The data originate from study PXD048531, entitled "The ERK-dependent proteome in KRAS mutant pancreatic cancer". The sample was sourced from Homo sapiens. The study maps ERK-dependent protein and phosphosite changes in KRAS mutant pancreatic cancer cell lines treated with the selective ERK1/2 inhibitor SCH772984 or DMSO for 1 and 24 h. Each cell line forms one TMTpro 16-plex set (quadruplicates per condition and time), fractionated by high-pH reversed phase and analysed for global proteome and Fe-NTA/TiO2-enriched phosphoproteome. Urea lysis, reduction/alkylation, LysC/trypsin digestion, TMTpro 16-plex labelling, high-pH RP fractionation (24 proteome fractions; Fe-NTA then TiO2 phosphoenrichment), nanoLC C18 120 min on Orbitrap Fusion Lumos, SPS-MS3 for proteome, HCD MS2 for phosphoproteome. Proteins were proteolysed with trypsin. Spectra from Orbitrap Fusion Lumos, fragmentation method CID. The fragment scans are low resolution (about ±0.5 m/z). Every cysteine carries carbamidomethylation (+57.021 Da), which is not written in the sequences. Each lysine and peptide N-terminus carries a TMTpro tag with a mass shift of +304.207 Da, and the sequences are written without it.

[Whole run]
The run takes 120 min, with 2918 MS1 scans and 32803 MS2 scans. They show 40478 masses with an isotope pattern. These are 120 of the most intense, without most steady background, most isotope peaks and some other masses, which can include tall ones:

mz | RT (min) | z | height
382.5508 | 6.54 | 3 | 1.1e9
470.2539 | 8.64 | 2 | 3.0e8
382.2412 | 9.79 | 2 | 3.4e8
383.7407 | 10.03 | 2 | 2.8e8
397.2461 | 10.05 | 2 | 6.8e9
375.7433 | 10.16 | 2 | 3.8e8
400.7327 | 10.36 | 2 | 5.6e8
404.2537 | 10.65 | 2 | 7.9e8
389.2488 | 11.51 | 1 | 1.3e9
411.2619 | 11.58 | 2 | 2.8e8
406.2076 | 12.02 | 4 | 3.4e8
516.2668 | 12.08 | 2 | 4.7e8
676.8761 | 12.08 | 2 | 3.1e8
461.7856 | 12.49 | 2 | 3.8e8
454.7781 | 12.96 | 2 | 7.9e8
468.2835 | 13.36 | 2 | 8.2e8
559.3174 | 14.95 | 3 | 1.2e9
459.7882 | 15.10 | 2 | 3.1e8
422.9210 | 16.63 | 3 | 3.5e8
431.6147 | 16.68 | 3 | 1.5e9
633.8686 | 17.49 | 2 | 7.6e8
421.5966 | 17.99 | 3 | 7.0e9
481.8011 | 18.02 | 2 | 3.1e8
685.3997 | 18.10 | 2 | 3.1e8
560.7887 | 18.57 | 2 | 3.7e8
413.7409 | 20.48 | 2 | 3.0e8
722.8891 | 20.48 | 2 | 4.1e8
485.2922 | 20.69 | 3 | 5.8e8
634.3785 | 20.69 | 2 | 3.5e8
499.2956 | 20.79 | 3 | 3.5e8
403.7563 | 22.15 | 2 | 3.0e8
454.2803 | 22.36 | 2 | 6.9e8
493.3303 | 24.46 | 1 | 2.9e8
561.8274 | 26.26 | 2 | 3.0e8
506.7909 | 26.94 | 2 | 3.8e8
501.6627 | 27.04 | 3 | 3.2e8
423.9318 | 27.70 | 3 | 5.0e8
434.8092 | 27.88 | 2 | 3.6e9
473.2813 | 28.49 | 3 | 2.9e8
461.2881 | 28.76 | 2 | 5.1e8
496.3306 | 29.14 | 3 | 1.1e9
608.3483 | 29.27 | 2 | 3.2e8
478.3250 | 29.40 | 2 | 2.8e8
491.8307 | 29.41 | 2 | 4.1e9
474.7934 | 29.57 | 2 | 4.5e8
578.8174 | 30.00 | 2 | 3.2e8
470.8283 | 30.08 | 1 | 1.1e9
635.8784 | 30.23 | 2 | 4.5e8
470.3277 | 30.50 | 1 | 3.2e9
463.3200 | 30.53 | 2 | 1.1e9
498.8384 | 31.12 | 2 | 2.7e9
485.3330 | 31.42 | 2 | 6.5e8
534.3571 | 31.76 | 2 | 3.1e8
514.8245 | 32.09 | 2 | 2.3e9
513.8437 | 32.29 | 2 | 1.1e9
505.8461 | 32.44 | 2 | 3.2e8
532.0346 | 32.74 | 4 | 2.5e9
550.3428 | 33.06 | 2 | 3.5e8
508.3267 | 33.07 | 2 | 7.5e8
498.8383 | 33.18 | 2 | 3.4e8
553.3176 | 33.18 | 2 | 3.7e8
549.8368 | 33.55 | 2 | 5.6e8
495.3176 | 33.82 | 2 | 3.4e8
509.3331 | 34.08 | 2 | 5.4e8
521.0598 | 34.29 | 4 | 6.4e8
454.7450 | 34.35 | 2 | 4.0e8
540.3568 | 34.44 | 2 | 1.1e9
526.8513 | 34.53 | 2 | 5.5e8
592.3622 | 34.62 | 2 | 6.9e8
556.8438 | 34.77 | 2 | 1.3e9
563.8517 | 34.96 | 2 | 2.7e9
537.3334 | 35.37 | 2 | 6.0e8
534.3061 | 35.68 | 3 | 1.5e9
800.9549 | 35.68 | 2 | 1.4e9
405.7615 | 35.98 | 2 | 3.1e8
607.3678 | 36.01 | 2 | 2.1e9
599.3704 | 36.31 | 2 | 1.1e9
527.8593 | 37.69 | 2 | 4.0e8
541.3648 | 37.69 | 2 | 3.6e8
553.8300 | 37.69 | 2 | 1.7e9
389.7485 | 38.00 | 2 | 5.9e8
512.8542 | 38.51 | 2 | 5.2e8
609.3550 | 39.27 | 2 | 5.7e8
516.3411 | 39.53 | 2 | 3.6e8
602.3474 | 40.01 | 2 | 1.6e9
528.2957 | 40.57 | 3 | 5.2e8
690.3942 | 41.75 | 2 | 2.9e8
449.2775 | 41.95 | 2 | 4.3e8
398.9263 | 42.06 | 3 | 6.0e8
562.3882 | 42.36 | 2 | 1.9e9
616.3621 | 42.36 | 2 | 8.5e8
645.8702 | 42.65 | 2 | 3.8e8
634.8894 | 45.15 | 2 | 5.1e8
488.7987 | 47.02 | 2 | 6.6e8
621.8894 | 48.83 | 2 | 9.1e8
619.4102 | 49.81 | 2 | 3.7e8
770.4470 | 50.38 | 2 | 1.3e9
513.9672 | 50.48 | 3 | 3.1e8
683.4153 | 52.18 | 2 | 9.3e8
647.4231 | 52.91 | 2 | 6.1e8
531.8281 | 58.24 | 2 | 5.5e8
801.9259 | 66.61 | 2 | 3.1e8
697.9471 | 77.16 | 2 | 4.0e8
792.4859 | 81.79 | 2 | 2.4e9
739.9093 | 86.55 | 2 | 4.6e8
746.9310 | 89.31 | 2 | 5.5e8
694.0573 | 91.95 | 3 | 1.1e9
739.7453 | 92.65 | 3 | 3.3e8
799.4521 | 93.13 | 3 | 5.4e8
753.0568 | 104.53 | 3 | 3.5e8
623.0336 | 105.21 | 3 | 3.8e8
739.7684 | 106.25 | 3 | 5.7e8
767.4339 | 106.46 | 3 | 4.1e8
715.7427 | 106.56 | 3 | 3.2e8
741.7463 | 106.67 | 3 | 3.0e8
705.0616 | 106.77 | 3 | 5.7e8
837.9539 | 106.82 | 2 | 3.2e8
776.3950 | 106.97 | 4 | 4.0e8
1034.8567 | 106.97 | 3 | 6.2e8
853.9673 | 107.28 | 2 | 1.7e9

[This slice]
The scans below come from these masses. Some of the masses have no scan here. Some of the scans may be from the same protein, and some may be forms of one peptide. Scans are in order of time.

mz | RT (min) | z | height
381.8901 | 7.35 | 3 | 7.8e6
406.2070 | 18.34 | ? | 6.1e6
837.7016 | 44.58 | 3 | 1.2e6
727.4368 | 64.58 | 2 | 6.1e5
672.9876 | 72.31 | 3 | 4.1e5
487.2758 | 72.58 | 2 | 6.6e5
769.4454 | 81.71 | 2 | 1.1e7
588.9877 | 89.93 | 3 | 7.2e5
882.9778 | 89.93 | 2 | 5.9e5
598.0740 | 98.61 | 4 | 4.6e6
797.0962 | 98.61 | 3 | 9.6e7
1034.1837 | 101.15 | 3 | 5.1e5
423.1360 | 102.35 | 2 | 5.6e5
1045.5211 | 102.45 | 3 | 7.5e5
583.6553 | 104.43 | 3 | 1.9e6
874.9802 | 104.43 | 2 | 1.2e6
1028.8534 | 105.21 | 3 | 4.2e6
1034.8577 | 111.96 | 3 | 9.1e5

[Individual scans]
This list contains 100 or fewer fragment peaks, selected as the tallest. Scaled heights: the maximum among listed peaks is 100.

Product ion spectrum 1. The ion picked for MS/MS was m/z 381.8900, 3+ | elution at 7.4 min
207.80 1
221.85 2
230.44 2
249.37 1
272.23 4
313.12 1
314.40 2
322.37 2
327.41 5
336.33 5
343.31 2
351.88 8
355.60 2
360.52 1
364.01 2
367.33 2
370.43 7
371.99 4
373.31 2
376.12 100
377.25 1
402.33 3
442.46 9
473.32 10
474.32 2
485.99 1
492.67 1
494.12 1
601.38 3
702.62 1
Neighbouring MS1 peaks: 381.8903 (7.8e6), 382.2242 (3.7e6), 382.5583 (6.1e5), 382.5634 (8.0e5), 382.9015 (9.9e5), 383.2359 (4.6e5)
Fragment ions: y3 +LNR at 402.33, y4 +A at 473.32, y5 +Q at 601.38, y6 2+ +T at 351.88, b1 +H at 442.46, b1 2+ at 221.85, b3 2+ +TQ at 336.33, b4 2+ +A at 371.99, precursor-H2O 3+ at 376.12, y4 isotope at 474.32
Peptide call: HTQALNR (90%)

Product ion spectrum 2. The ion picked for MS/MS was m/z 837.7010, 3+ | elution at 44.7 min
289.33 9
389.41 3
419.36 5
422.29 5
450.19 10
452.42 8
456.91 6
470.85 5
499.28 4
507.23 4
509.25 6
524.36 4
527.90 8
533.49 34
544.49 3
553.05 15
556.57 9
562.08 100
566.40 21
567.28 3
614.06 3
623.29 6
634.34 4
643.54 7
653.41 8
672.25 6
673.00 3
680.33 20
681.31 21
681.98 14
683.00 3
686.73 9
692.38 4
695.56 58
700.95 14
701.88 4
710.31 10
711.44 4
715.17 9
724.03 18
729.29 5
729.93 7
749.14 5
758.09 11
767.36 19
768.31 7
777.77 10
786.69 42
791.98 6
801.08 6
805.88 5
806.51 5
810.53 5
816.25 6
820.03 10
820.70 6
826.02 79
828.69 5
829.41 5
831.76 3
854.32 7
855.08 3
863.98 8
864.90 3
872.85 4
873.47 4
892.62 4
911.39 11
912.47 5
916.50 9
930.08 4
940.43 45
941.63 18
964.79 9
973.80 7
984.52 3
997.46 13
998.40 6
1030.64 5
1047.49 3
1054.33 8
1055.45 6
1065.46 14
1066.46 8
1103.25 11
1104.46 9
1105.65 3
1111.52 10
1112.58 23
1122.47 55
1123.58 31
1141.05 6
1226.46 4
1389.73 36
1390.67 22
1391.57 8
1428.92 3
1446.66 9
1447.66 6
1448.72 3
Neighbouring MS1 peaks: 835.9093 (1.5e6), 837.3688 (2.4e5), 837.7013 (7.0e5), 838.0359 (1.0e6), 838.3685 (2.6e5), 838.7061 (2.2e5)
Fragment ions: y5 at 509.25, y7 +SG at 653.41, y8 +G at 710.31, y9 +G at 767.36, y10 +S at 854.32, y11 +G at 911.39, y13 +PG at 1065.46, y13 2+ at 533.49, y14 +G at 1122.47, y14 2+ at 562.08, y16 2+ +N(+0.98)Y at 700.95, y17 2+ +G at 729.29, y18 2+ +G at 758.09, y19 2+ +G at 786.69, y21 2+ +PY at 916.50, b1 +N at 419.36, b3 +M(+15.99)G at 623.29, b4 +G at 680.33, b6 +PY at 940.43, b7 +G at 997.46, b8 2+ +G at 527.90, b9 +G at 1111.52, b10 +N(+0.98) at 1226.46, b11 +Y at 1389.73, b11 2+ at 695.56, b12 +G at 1446.66, b12 2+ at 724.03, b15 2+ +PGG at 829.41, b16 2+ +S at 872.85, b18 2+ +GG at 930.08, b16-H2O 2+ at 863.98, b22-H2O 2+ at 1103.25, y6 or b2 at 566.40, y19-NH3 2+ or y19-H2O 2+ at 777.77, y8 isotope at 711.44, y9 isotope at 768.31, b7 isotope at 998.40, y13 isotope at 1066.46, y14 isotope at 1123.58, b11 isotope at 1390.67, b12 isotope at 1447.66
Peptide call: NM(+15.99)GGPYGGGN(+0.98)YGPGGSGGSGGYGGR (85%)

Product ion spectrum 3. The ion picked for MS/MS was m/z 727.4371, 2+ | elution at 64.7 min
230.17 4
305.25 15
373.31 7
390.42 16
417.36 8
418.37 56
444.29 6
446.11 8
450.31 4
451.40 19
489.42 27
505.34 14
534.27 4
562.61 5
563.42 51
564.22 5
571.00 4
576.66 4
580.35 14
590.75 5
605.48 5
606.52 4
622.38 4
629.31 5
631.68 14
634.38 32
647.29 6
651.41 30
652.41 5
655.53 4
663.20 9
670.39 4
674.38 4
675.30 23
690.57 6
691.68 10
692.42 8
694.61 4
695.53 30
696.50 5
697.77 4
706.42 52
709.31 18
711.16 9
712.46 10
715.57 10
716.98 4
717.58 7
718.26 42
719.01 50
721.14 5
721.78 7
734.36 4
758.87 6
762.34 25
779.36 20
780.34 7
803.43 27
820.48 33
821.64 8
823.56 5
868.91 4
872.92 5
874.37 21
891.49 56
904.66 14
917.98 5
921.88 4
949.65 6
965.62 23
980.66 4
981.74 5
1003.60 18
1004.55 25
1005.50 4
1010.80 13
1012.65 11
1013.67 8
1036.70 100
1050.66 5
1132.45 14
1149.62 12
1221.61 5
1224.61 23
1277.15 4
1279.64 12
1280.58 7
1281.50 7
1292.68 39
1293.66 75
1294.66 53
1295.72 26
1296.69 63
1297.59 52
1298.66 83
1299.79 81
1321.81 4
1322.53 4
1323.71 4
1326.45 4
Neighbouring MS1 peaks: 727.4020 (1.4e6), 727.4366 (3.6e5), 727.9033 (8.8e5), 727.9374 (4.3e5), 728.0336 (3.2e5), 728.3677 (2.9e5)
Fragment ions: y1 +K at 451.40, y2 +E at 580.35, y3 +A at 651.41, y5 +WQ at 965.62, y6 +A at 1036.70, b1 +L at 418.37, b2 +A at 489.42, b4 +WQ at 803.43, b6 +AE at 1003.60, y2-NH3 at 563.42, a1 or y4 2+ at 390.42, precursor-H2O 2+ at 718.26, y2-NH3 isotope at 564.22, y3 isotope at 652.41
Peptide call: LAWQAEK (99%)

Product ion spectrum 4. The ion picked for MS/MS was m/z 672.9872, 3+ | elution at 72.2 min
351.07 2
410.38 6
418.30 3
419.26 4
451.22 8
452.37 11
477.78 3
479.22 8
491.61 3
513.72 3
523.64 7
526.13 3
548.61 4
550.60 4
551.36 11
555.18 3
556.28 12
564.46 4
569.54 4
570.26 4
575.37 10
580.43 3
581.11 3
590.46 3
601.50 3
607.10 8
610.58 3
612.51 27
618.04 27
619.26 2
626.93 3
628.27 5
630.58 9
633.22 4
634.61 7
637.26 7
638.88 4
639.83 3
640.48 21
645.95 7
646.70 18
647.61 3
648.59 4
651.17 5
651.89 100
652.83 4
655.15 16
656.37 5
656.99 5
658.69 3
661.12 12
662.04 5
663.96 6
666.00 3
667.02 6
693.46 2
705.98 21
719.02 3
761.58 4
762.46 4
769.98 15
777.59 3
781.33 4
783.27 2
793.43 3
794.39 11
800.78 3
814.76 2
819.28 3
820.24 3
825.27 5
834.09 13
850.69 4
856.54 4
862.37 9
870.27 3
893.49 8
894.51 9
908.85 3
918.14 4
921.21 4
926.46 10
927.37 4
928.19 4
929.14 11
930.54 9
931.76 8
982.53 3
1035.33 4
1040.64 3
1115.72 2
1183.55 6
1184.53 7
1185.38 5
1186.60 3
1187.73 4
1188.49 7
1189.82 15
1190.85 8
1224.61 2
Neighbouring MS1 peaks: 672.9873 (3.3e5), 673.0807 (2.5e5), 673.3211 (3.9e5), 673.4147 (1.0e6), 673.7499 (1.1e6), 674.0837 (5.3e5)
Fragment ions: y4 at 479.22, y5 +Q at 607.10, y6 +W at 793.43, b1 +N at 419.26, b6 at 982.53, b8 +NQ at 1224.61, b9 2+ +W at 705.98, b10 2+ +Q at 769.98, b11 2+ +Q at 834.09, b12 2+ +G at 862.37, b13 2+ +Q at 926.46
Peptide call: NQSQGYNQWQQGQF (90%)

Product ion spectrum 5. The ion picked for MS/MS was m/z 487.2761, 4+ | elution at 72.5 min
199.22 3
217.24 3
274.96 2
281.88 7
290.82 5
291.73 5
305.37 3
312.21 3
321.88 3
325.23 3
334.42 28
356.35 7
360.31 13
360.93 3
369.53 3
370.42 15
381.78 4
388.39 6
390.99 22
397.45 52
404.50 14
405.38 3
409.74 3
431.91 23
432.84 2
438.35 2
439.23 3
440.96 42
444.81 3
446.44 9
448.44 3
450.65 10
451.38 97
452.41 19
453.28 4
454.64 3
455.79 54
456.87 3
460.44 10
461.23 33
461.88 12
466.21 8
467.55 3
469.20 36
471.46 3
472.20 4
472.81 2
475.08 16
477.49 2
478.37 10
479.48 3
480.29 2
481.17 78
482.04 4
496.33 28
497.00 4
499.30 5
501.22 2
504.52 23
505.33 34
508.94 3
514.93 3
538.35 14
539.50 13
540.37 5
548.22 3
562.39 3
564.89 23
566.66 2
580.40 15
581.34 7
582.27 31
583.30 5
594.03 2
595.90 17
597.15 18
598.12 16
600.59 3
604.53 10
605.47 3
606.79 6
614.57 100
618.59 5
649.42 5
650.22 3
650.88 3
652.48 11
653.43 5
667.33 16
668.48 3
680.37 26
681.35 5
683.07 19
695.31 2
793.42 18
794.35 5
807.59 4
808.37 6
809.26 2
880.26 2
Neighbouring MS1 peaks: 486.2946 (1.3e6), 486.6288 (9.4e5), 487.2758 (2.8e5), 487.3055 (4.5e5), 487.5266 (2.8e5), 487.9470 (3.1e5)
Fragment ions: y1 +K at 451.38, y2 +M at 582.27, y5 2+ +LVH at 466.21, y7 2+ +EF at 604.53, b1 +R at 461.23, b3 2+ +YD at 370.42, b6 2+ +EFL at 564.89, b7 2+ +V at 614.57, b8 2+ +H at 683.07, b8 3+ at 455.79, y3 2+ or y6 3+ at 360.31, y1 isotope at 452.41, y2 isotope at 583.30
Peptide call: RYDEFLVHMK (80%)

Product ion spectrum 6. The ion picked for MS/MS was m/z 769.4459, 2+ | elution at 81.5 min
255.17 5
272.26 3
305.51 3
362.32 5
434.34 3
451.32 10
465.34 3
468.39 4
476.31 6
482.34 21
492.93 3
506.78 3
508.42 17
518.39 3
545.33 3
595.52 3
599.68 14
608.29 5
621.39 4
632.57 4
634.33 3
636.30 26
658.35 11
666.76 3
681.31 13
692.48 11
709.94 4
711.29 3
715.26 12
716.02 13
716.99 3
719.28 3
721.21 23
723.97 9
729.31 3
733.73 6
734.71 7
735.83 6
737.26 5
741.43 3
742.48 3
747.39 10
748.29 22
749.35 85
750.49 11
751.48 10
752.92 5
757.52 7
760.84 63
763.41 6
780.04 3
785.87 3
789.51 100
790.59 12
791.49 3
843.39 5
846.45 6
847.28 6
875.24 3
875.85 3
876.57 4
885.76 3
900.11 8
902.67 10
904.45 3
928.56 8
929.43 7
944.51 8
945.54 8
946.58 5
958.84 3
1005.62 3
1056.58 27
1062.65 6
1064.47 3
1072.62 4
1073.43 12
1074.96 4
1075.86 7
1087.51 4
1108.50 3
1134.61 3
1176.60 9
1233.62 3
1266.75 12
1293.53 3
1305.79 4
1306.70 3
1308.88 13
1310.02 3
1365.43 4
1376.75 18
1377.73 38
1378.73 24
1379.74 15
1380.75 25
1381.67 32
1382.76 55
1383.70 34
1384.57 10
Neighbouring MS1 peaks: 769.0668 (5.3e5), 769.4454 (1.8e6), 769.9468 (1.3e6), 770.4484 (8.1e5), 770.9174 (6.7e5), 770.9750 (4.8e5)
Fragment ions: y2 +PR at 272.26, y4 +PL at 482.34, y5 +L at 595.52, y6 +P at 692.48, y7 +P at 789.51, y8 +L at 902.67, y9 +C at 1062.65, y10 +N at 1176.60, b1 +G at 362.32, b2 +N at 476.31, b3 +C at 636.30, b4 +L at 749.35, b5 +P at 846.45, b7 +PL at 1056.58, b9 +PL at 1266.75, y2-NH3 at 255.17, y4-NH3 at 465.34, a3 at 608.29, precursor-H2O 2+ at 760.84, b4 isotope at 750.49, y7 isotope at 790.59
Peptide call: GNCLPPLPLPR (99%)

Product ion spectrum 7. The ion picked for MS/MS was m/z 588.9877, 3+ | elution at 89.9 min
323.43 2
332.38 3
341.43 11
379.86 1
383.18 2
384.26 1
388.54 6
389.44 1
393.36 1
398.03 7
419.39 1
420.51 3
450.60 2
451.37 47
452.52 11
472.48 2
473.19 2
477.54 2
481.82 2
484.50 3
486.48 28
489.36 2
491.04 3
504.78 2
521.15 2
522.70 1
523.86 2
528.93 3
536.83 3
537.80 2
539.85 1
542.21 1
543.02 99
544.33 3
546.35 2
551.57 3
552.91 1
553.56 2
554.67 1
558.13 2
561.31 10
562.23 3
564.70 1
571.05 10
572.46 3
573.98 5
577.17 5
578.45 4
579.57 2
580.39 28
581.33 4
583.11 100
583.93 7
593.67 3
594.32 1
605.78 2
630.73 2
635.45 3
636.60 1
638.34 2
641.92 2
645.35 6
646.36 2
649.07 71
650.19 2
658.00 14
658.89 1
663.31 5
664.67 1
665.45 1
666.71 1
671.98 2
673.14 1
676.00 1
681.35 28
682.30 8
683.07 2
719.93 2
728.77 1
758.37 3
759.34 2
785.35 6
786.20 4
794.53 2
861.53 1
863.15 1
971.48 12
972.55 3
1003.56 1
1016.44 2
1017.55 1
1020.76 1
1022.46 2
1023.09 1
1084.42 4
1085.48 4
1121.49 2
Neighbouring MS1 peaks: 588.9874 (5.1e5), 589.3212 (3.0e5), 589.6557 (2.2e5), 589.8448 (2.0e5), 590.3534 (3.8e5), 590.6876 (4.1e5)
Fragment ions: y1 +K at 451.37, y2 +E at 580.39, y3 +T at 681.35, y3 2+ at 341.43, y4 2+ +L at 398.03, y5 2+ +W at 491.04, b4 at 785.35, b5 +W at 971.48, b5 2+ at 486.48, b6 +L at 1084.42, b6 2+ at 543.02, b8-H2O 2+ at 649.07, precursor-H2O 3+ at 583.11, y1 isotope at 452.52, y2 isotope at 581.33, y3 isotope at 682.30, b4 isotope at 786.20, b5 isotope at 972.55
Peptide call: M(+15.99)ADFWLTEK (99%)

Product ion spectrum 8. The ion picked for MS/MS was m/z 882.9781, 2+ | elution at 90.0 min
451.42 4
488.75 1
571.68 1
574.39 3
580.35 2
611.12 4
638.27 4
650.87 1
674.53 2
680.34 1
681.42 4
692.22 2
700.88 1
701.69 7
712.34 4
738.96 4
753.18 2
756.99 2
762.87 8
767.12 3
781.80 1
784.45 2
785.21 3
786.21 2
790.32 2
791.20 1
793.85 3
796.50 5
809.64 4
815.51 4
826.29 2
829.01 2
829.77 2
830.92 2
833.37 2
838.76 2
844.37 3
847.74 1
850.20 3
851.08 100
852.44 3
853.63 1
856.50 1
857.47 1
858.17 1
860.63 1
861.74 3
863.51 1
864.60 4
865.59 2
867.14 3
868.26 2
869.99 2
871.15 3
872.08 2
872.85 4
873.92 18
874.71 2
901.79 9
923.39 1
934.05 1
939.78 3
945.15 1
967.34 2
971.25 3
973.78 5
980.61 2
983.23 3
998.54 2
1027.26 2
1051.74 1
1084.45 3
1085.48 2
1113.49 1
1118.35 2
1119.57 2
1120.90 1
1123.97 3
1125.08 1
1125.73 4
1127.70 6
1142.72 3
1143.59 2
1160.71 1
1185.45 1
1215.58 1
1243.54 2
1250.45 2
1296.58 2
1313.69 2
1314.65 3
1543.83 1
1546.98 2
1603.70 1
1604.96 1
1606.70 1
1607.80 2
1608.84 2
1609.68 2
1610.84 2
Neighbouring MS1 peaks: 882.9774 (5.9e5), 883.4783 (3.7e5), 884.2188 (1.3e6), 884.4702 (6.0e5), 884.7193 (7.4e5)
The same neutral mass as scan 7, in a different charge state and at about the same time. Recurring here: scan 7's b4, b5, b6, y1 and y3.
Fragment ions: y1 +K at 451.42, y3 +TE at 681.42, y5 +WL at 980.61, y6 +F at 1127.70, b3 +M(+15.99)AD at 638.27, b4 +F at 785.21, b5 +W at 971.25, b6 +L at 1084.45, b8 +TE at 1314.65, precursor-H2O 2+ at 873.92, b4 isotope at 786.21, b6 isotope at 1085.48
Peptide call: M(+15.99)ADFWLTEK (90%)

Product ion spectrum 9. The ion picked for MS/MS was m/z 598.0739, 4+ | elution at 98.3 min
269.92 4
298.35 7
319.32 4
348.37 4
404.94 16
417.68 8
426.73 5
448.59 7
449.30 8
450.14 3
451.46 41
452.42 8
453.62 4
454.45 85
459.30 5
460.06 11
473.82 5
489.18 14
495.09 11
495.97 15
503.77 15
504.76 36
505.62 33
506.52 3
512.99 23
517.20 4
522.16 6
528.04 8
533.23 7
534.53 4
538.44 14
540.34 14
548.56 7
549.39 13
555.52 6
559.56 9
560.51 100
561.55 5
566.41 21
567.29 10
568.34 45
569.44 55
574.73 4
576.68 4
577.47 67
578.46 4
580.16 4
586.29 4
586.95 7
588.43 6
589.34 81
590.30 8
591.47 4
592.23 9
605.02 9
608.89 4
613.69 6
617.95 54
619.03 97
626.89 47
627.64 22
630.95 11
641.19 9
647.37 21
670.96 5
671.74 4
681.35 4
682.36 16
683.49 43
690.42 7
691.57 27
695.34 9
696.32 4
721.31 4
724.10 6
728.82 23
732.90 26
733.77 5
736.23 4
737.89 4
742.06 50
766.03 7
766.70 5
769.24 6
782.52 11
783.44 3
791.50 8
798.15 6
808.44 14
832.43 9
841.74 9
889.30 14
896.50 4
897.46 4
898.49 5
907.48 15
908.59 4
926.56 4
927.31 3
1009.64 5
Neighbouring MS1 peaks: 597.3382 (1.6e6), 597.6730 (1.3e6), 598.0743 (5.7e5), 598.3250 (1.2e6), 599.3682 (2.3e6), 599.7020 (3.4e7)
Fragment ions: y1 +K at 451.46, y2 +S at 538.44, y8 2+ at 512.99, y9 2+ +E at 577.47, y10 2+ +V at 626.89, y11 2+ +E at 691.57, y12 2+ +T at 742.06, b4 at 695.34, b5 +L at 808.44, b6 +V at 907.48, b9 2+ +TEV at 619.03, b10 2+ +E at 683.49, b14 2+ at 841.74, b14-H2O 2+ at 832.43, y1 isotope at 452.42, b4 isotope at 696.32, b6 isotope at 908.59
Peptide call: GADFLVTEVEN(+0.98)GGSLGSK (95%)

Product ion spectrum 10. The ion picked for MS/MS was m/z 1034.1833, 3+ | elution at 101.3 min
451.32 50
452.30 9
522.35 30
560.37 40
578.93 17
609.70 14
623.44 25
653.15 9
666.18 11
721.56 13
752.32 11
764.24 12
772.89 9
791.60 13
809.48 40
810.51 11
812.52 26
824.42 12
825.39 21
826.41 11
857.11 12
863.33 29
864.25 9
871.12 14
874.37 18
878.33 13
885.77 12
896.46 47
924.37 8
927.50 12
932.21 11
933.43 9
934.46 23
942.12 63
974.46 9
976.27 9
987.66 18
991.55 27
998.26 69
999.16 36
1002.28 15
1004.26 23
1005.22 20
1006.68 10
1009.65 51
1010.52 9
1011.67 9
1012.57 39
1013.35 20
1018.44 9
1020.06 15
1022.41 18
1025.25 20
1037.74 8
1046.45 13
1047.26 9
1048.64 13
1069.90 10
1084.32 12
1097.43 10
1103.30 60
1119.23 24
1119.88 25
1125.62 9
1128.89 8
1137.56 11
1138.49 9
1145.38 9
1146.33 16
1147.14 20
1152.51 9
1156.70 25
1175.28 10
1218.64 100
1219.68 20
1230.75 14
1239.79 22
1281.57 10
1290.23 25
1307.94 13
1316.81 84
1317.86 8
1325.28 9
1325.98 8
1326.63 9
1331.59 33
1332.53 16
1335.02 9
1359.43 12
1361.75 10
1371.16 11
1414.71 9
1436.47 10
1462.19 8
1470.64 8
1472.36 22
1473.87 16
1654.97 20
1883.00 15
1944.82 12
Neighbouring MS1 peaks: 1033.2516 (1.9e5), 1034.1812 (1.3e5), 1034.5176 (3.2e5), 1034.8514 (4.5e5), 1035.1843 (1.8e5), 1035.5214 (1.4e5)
Fragment ions: y1 +K at 451.32, y2 +A at 522.35, y3 +T at 623.44, y4 +E at 752.32, y5 +G at 809.48, y6 +S at 896.46, y7 +L at 1009.65, y8 +M(+15.99) at 1156.70, y8 2+ at 578.93, y11 2+ +DCI at 772.89, y14 2+ +D(-18.01)GA at 885.77, y15 +L at 1883.00, y15 2+ at 942.12, y18 2+ +NAV at 1084.32, y19 2+ +A at 1119.88, b7 at 934.46, b8 +N at 1048.64, b9 2+ +A at 560.37, b10 +V at 1218.64, b11 +L at 1331.59, b18 2+ at 1046.45, b19 2+ +L at 1103.30, b21 2+ +SG at 1175.28, b22 2+ +E at 1239.79, b20-H2O 2+ at 1137.56, b22-H2O 2+ at 1230.75, b24-H2O 2+ at 1316.81, y16 2+ or y7-H2O at 991.55, y1 isotope at 452.30, y5 isotope at 810.51, y7 isotope at 1010.52, b10 isotope at 1219.68, b11 isotope at 1332.53
Peptide call: AEGSDVANAVLD(-18.01)GADCIM(+15.99)LSGETAK (60%) or AEGSDVANAVLDGAD(-18.01)CIM(+15.99)LSGETAK (25%)
Positional isomers that this scan does not fully resolve.

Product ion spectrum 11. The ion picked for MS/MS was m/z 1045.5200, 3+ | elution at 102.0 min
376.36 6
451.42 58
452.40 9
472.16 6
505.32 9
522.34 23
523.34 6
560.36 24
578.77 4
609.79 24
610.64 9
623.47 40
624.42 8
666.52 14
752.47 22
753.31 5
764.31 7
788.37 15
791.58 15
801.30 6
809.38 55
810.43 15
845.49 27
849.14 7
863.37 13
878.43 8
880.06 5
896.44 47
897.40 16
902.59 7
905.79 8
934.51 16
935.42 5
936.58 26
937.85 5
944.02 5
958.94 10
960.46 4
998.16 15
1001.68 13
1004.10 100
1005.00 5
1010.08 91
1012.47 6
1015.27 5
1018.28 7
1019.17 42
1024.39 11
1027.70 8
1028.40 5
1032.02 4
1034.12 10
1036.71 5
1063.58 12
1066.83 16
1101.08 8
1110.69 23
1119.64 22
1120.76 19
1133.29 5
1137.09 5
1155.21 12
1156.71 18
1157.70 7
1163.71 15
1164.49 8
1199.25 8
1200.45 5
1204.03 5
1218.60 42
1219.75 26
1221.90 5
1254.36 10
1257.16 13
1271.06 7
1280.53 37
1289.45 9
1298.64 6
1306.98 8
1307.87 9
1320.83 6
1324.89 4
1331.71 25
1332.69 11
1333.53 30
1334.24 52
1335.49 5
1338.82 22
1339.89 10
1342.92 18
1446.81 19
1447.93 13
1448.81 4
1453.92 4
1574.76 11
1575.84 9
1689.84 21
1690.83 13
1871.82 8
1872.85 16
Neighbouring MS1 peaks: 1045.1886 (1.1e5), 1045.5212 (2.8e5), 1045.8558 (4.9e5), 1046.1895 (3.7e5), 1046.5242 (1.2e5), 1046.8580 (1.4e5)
Fragment ions: y1 +K at 451.42, y2 +A at 522.34, y3 +T at 623.47, y4 +E at 752.47, y5 +G at 809.38, y6 +S at 896.44, y14 2+ at 902.59, y15 2+ +L at 958.94, y18 2+ +NAV at 1101.08, b1 +A at 376.36, b5 at 764.31, b6 +V at 863.37, b7 +A at 934.51, b9 +NA at 1119.64, b10 +V at 1218.60, b11 +L at 1331.71, b11 2+ at 666.52, b12 +D at 1446.81, b14 +GA at 1574.76, b14 2+ at 788.37, b15 +D at 1689.84, b18 2+ +CIM(+31.99) at 1063.58, b20 2+ +LS at 1163.71, b24 2+ at 1342.92, y6-H2O at 878.43, b24-H2O 2+ at 1333.53, b23 2+ or y23-H2O 2+ at 1306.98, y1 isotope at 452.40, y2 isotope at 523.34, y3 isotope at 624.42, y4 isotope at 753.31, y5 isotope at 810.43, y6 isotope at 897.40, b7 isotope at 935.42, b9 isotope at 1120.76, b10 isotope at 1219.75, b11 isotope at 1332.69, b12 isotope at 1447.93, b14 isotope at 1575.84, b15 isotope at 1690.83
Peptide call: AEGSDVANAVLDGADCIM(+31.99)LSGETAK (80%)

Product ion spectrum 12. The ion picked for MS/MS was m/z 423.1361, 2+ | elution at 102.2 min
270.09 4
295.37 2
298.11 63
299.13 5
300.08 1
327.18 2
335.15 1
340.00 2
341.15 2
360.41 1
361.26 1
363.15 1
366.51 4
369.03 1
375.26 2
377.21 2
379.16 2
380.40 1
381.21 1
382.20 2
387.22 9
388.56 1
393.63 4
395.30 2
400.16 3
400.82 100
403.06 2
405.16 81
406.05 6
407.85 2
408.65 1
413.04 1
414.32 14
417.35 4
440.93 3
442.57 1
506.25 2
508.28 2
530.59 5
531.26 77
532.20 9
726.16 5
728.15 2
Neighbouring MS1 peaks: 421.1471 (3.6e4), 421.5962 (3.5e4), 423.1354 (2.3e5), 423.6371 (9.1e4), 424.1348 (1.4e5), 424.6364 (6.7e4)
Fragment ions: no assignments
Peptide call: no confident match

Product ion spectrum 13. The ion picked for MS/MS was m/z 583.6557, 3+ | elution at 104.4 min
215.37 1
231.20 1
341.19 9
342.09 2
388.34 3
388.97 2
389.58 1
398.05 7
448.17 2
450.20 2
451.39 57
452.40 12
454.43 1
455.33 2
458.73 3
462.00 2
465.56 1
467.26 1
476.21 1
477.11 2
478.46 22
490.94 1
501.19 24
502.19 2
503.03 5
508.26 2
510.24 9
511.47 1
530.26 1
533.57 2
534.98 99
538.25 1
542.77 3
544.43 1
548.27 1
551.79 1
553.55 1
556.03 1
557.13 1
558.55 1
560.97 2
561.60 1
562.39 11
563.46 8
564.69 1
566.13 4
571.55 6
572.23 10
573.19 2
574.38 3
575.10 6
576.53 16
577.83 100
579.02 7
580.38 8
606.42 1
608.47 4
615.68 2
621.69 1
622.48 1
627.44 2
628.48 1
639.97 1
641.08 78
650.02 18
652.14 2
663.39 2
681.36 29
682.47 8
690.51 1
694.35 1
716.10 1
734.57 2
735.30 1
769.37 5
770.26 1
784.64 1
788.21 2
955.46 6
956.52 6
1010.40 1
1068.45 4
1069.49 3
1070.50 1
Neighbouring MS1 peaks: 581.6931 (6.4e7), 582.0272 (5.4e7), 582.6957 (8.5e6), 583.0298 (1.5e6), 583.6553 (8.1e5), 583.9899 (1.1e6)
Against scan 7, this peptide measures about 16.00 Da lighter. Shared peaks include scan 7's y1, y2, y3 and y3 2+. Moved by the same mass, divided by the ion's charge: scan 7's b4 to 769.37, b5 to 955.46, b5 2+ to 478.46, b6 to 1068.45, b6 2+ to 534.98.
Fragment ions: y1 +K at 451.39, y2 +E at 580.38, y3 +T at 681.36, y3 2+ at 341.19, b4 at 769.37, b5 +W at 955.46, b5 2+ at 478.46, b6 +L at 1068.45, b6 2+ at 534.98, b8 2+ +TE at 650.02, y2-H2O at 562.39, y3-H2O at 663.39, b7-H2O 2+ at 576.53, b8-H2O 2+ at 641.08, precursor-H2O 3+ at 577.83, y1 isotope at 452.40, y3 isotope at 682.47, b4 isotope at 770.26, b6 isotope at 1069.49
Peptide call: MADFWLTEK (99%)

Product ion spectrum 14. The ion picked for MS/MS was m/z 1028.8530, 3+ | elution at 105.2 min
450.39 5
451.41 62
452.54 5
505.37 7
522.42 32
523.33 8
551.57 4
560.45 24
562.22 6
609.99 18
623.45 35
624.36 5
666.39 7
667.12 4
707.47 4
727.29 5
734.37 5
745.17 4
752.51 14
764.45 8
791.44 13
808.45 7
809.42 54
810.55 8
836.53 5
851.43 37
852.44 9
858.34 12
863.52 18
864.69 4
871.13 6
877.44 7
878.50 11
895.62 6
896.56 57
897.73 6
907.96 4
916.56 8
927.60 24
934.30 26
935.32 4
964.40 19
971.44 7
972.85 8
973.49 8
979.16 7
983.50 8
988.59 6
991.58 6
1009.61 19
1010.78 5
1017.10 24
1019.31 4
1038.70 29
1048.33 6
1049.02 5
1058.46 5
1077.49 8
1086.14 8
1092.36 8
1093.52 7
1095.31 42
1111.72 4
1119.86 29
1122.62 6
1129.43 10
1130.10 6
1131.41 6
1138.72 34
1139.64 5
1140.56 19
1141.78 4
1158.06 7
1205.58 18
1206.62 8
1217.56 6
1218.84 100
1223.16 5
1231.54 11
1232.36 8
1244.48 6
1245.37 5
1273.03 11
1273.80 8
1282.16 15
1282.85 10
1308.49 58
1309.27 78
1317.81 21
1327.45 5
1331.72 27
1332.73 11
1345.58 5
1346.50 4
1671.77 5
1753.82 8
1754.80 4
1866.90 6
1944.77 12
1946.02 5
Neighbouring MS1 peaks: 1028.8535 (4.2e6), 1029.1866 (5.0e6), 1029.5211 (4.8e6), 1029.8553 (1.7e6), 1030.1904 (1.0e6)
Fragment ions: y1 +K at 451.41, y2 +A at 522.42, y3 +T at 623.45, y4 +E at 752.51, y5 +G at 809.42, y6 +S at 896.56, y7 +L at 1009.61, y8 +M at 1140.56, y10 2+ +CI at 707.47, y14 at 1753.82, y14 2+ at 877.44, y15 +L at 1866.90, y15 2+ at 934.30, y16 2+ +V at 983.50, y17 2+ +A at 1019.31, y19 2+ +AN at 1111.72, y21 2+ +DV at 1218.84, b5 at 764.45, b6 +V at 863.52, b9 2+ +ANA at 560.45, b10 2+ +V at 609.99, b11 +L at 1331.72, b15 at 1671.77, b15 2+ at 836.53, b17 2+ +CI at 972.85, b18 2+ +M at 1038.70, b19 2+ +L at 1095.31, b20 2+ +S at 1138.72, b22 2+ +GE at 1231.54, b24 2+ +TA at 1317.81, y6-H2O at 878.50, y7-H2O at 991.58, y8-H2O at 1122.62, b19-H2O 2+ at 1086.14, b21-H2O 2+ at 1158.06, b24-H2O 2+ at 1308.49, y12-H2O 2+ or y5-H2O at 791.44, y1 isotope at 452.54, y2 isotope at 523.33, y3 isotope at 624.36, y5 isotope at 810.55, b6 isotope at 864.69, y6 isotope at 897.73, y7 isotope at 1010.78, b11 isotope at 1332.73, y14 isotope at 1754.80
Peptide call: AEGSDVANAVLD(-18.01)GADCIMLSGETAK (60%) or AEGSDVANAVLDGAD(-18.01)CIMLSGETAK (25%)
Positional isomers that this scan does not fully resolve.

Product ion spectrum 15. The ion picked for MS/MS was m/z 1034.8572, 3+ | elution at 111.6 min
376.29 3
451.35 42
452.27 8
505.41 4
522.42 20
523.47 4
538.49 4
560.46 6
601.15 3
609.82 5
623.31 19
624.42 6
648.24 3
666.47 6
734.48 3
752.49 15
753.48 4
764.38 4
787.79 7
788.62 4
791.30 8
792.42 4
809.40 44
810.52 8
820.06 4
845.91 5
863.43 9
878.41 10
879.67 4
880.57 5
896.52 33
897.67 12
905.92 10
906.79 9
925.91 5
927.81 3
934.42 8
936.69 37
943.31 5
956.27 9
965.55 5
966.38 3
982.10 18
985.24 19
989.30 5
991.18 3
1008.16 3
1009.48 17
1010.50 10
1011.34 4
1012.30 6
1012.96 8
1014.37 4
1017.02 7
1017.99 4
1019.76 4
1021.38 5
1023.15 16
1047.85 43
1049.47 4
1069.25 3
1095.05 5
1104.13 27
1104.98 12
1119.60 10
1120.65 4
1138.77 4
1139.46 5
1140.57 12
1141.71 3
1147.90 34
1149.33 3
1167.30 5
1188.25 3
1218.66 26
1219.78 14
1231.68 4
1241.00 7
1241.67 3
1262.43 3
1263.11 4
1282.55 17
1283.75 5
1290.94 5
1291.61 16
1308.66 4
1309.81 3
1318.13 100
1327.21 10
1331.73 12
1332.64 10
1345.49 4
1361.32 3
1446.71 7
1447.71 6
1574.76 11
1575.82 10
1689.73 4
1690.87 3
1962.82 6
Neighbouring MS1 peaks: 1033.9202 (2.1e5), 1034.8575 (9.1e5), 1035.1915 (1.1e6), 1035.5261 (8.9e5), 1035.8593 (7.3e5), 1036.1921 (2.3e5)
Fragment ions: y1 +K at 451.35, y2 +A at 522.42, y3 +T at 623.31, y4 +E at 752.49, y5 +G at 809.40, y6 +S at 896.52, y7 +L at 1009.48, y8 +M at 1140.57, b1 +A at 376.29, b5 at 764.38, b6 +V at 863.43, b7 +A at 934.42, b9 +NA at 1119.60, b10 +V at 1218.66, b11 +L at 1331.73, b12 +D at 1446.71, b14 +GA at 1574.76, b15 +D at 1689.73, b17 +CI at 1962.82, b17 2+ at 982.10, b18 2+ +M at 1047.85, b19 2+ +L at 1104.13, b20 2+ +S at 1147.90, y4-H2O at 734.48, b19-H2O 2+ at 1095.05, b22-H2O 2+ at 1231.68, y6-H2O or y14-NH3 2+ at 878.41, y1 isotope at 452.27, y2 isotope at 523.47, y3 isotope at 624.42, y4 isotope at 753.48, y5 isotope at 810.52, y6 isotope at 897.67, y7 isotope at 1010.50, y8 isotope at 1141.71, b10 isotope at 1219.78, b11 isotope at 1332.64, b12 isotope at 1447.71, b14 isotope at 1575.82, b15 isotope at 1690.87
Peptide call: AEGSDVANAVLDGADCIMLSGETAK (99%)

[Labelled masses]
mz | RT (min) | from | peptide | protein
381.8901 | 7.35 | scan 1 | HTQALNR | EEA1
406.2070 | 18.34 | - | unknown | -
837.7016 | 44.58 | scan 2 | NM(+15.99)GGPYGGGN(+0.98)YGPGGSGGSGGYGGR | HNRNPA2B1
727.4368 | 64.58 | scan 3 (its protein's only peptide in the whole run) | LAWQAEK | LZTS2 (rests on one peptide)
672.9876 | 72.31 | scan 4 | NQSQGYNQWQQGQF | HNRNPU
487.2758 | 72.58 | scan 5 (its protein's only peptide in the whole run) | RYDEFLVHMK (uncertain) | GPATCH1, if the peptide is right (rests on one peptide)
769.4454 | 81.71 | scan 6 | GNCLPPLPLPR | MRPL17
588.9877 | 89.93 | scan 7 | M(+15.99)ADFWLTEK | MRPL17
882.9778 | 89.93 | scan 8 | M(+15.99)ADFWLTEK | MRPL17
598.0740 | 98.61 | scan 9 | GADFLVTEVEN(+0.98)GGSLGSK | PKM
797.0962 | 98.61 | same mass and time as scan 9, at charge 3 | GADFLVTEVEN(+0.98)GGSLGSK | PKM
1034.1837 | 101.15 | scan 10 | AEGSDVANAVLD(-18.01)GADCIM(+15.99)LSGETAK (site uncertain) | PKM
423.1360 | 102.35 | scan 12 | unknown | -
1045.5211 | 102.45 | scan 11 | AEGSDVANAVLDGADCIM(+31.99)LSGETAK (uncertain) | PKM, if the peptide is right
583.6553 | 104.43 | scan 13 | MADFWLTEK | MRPL17
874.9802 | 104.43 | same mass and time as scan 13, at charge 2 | MADFWLTEK | MRPL17
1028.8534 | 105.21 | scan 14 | AEGSDVANAVLD(-18.01)GADCIMLSGETAK (site uncertain) | PKM
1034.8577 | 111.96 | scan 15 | AEGSDVANAVLDGADCIMLSGETAK | PKM

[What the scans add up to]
- Scans 6, 7, 8 and 13: 2 peptides of Large ribosomal subunit protein bL17m (MRPL17, Q9NRX2). These scans cover residues 75-83 and 127-137 of its 175 residues.
- Scans 9, 10, 14 and 15: 2 peptides of Pyruvate kinase PKM (PKM, P14618). These scans cover residues 189-206 and 343-367 of its 531 residues. Scan 11 may belong here too.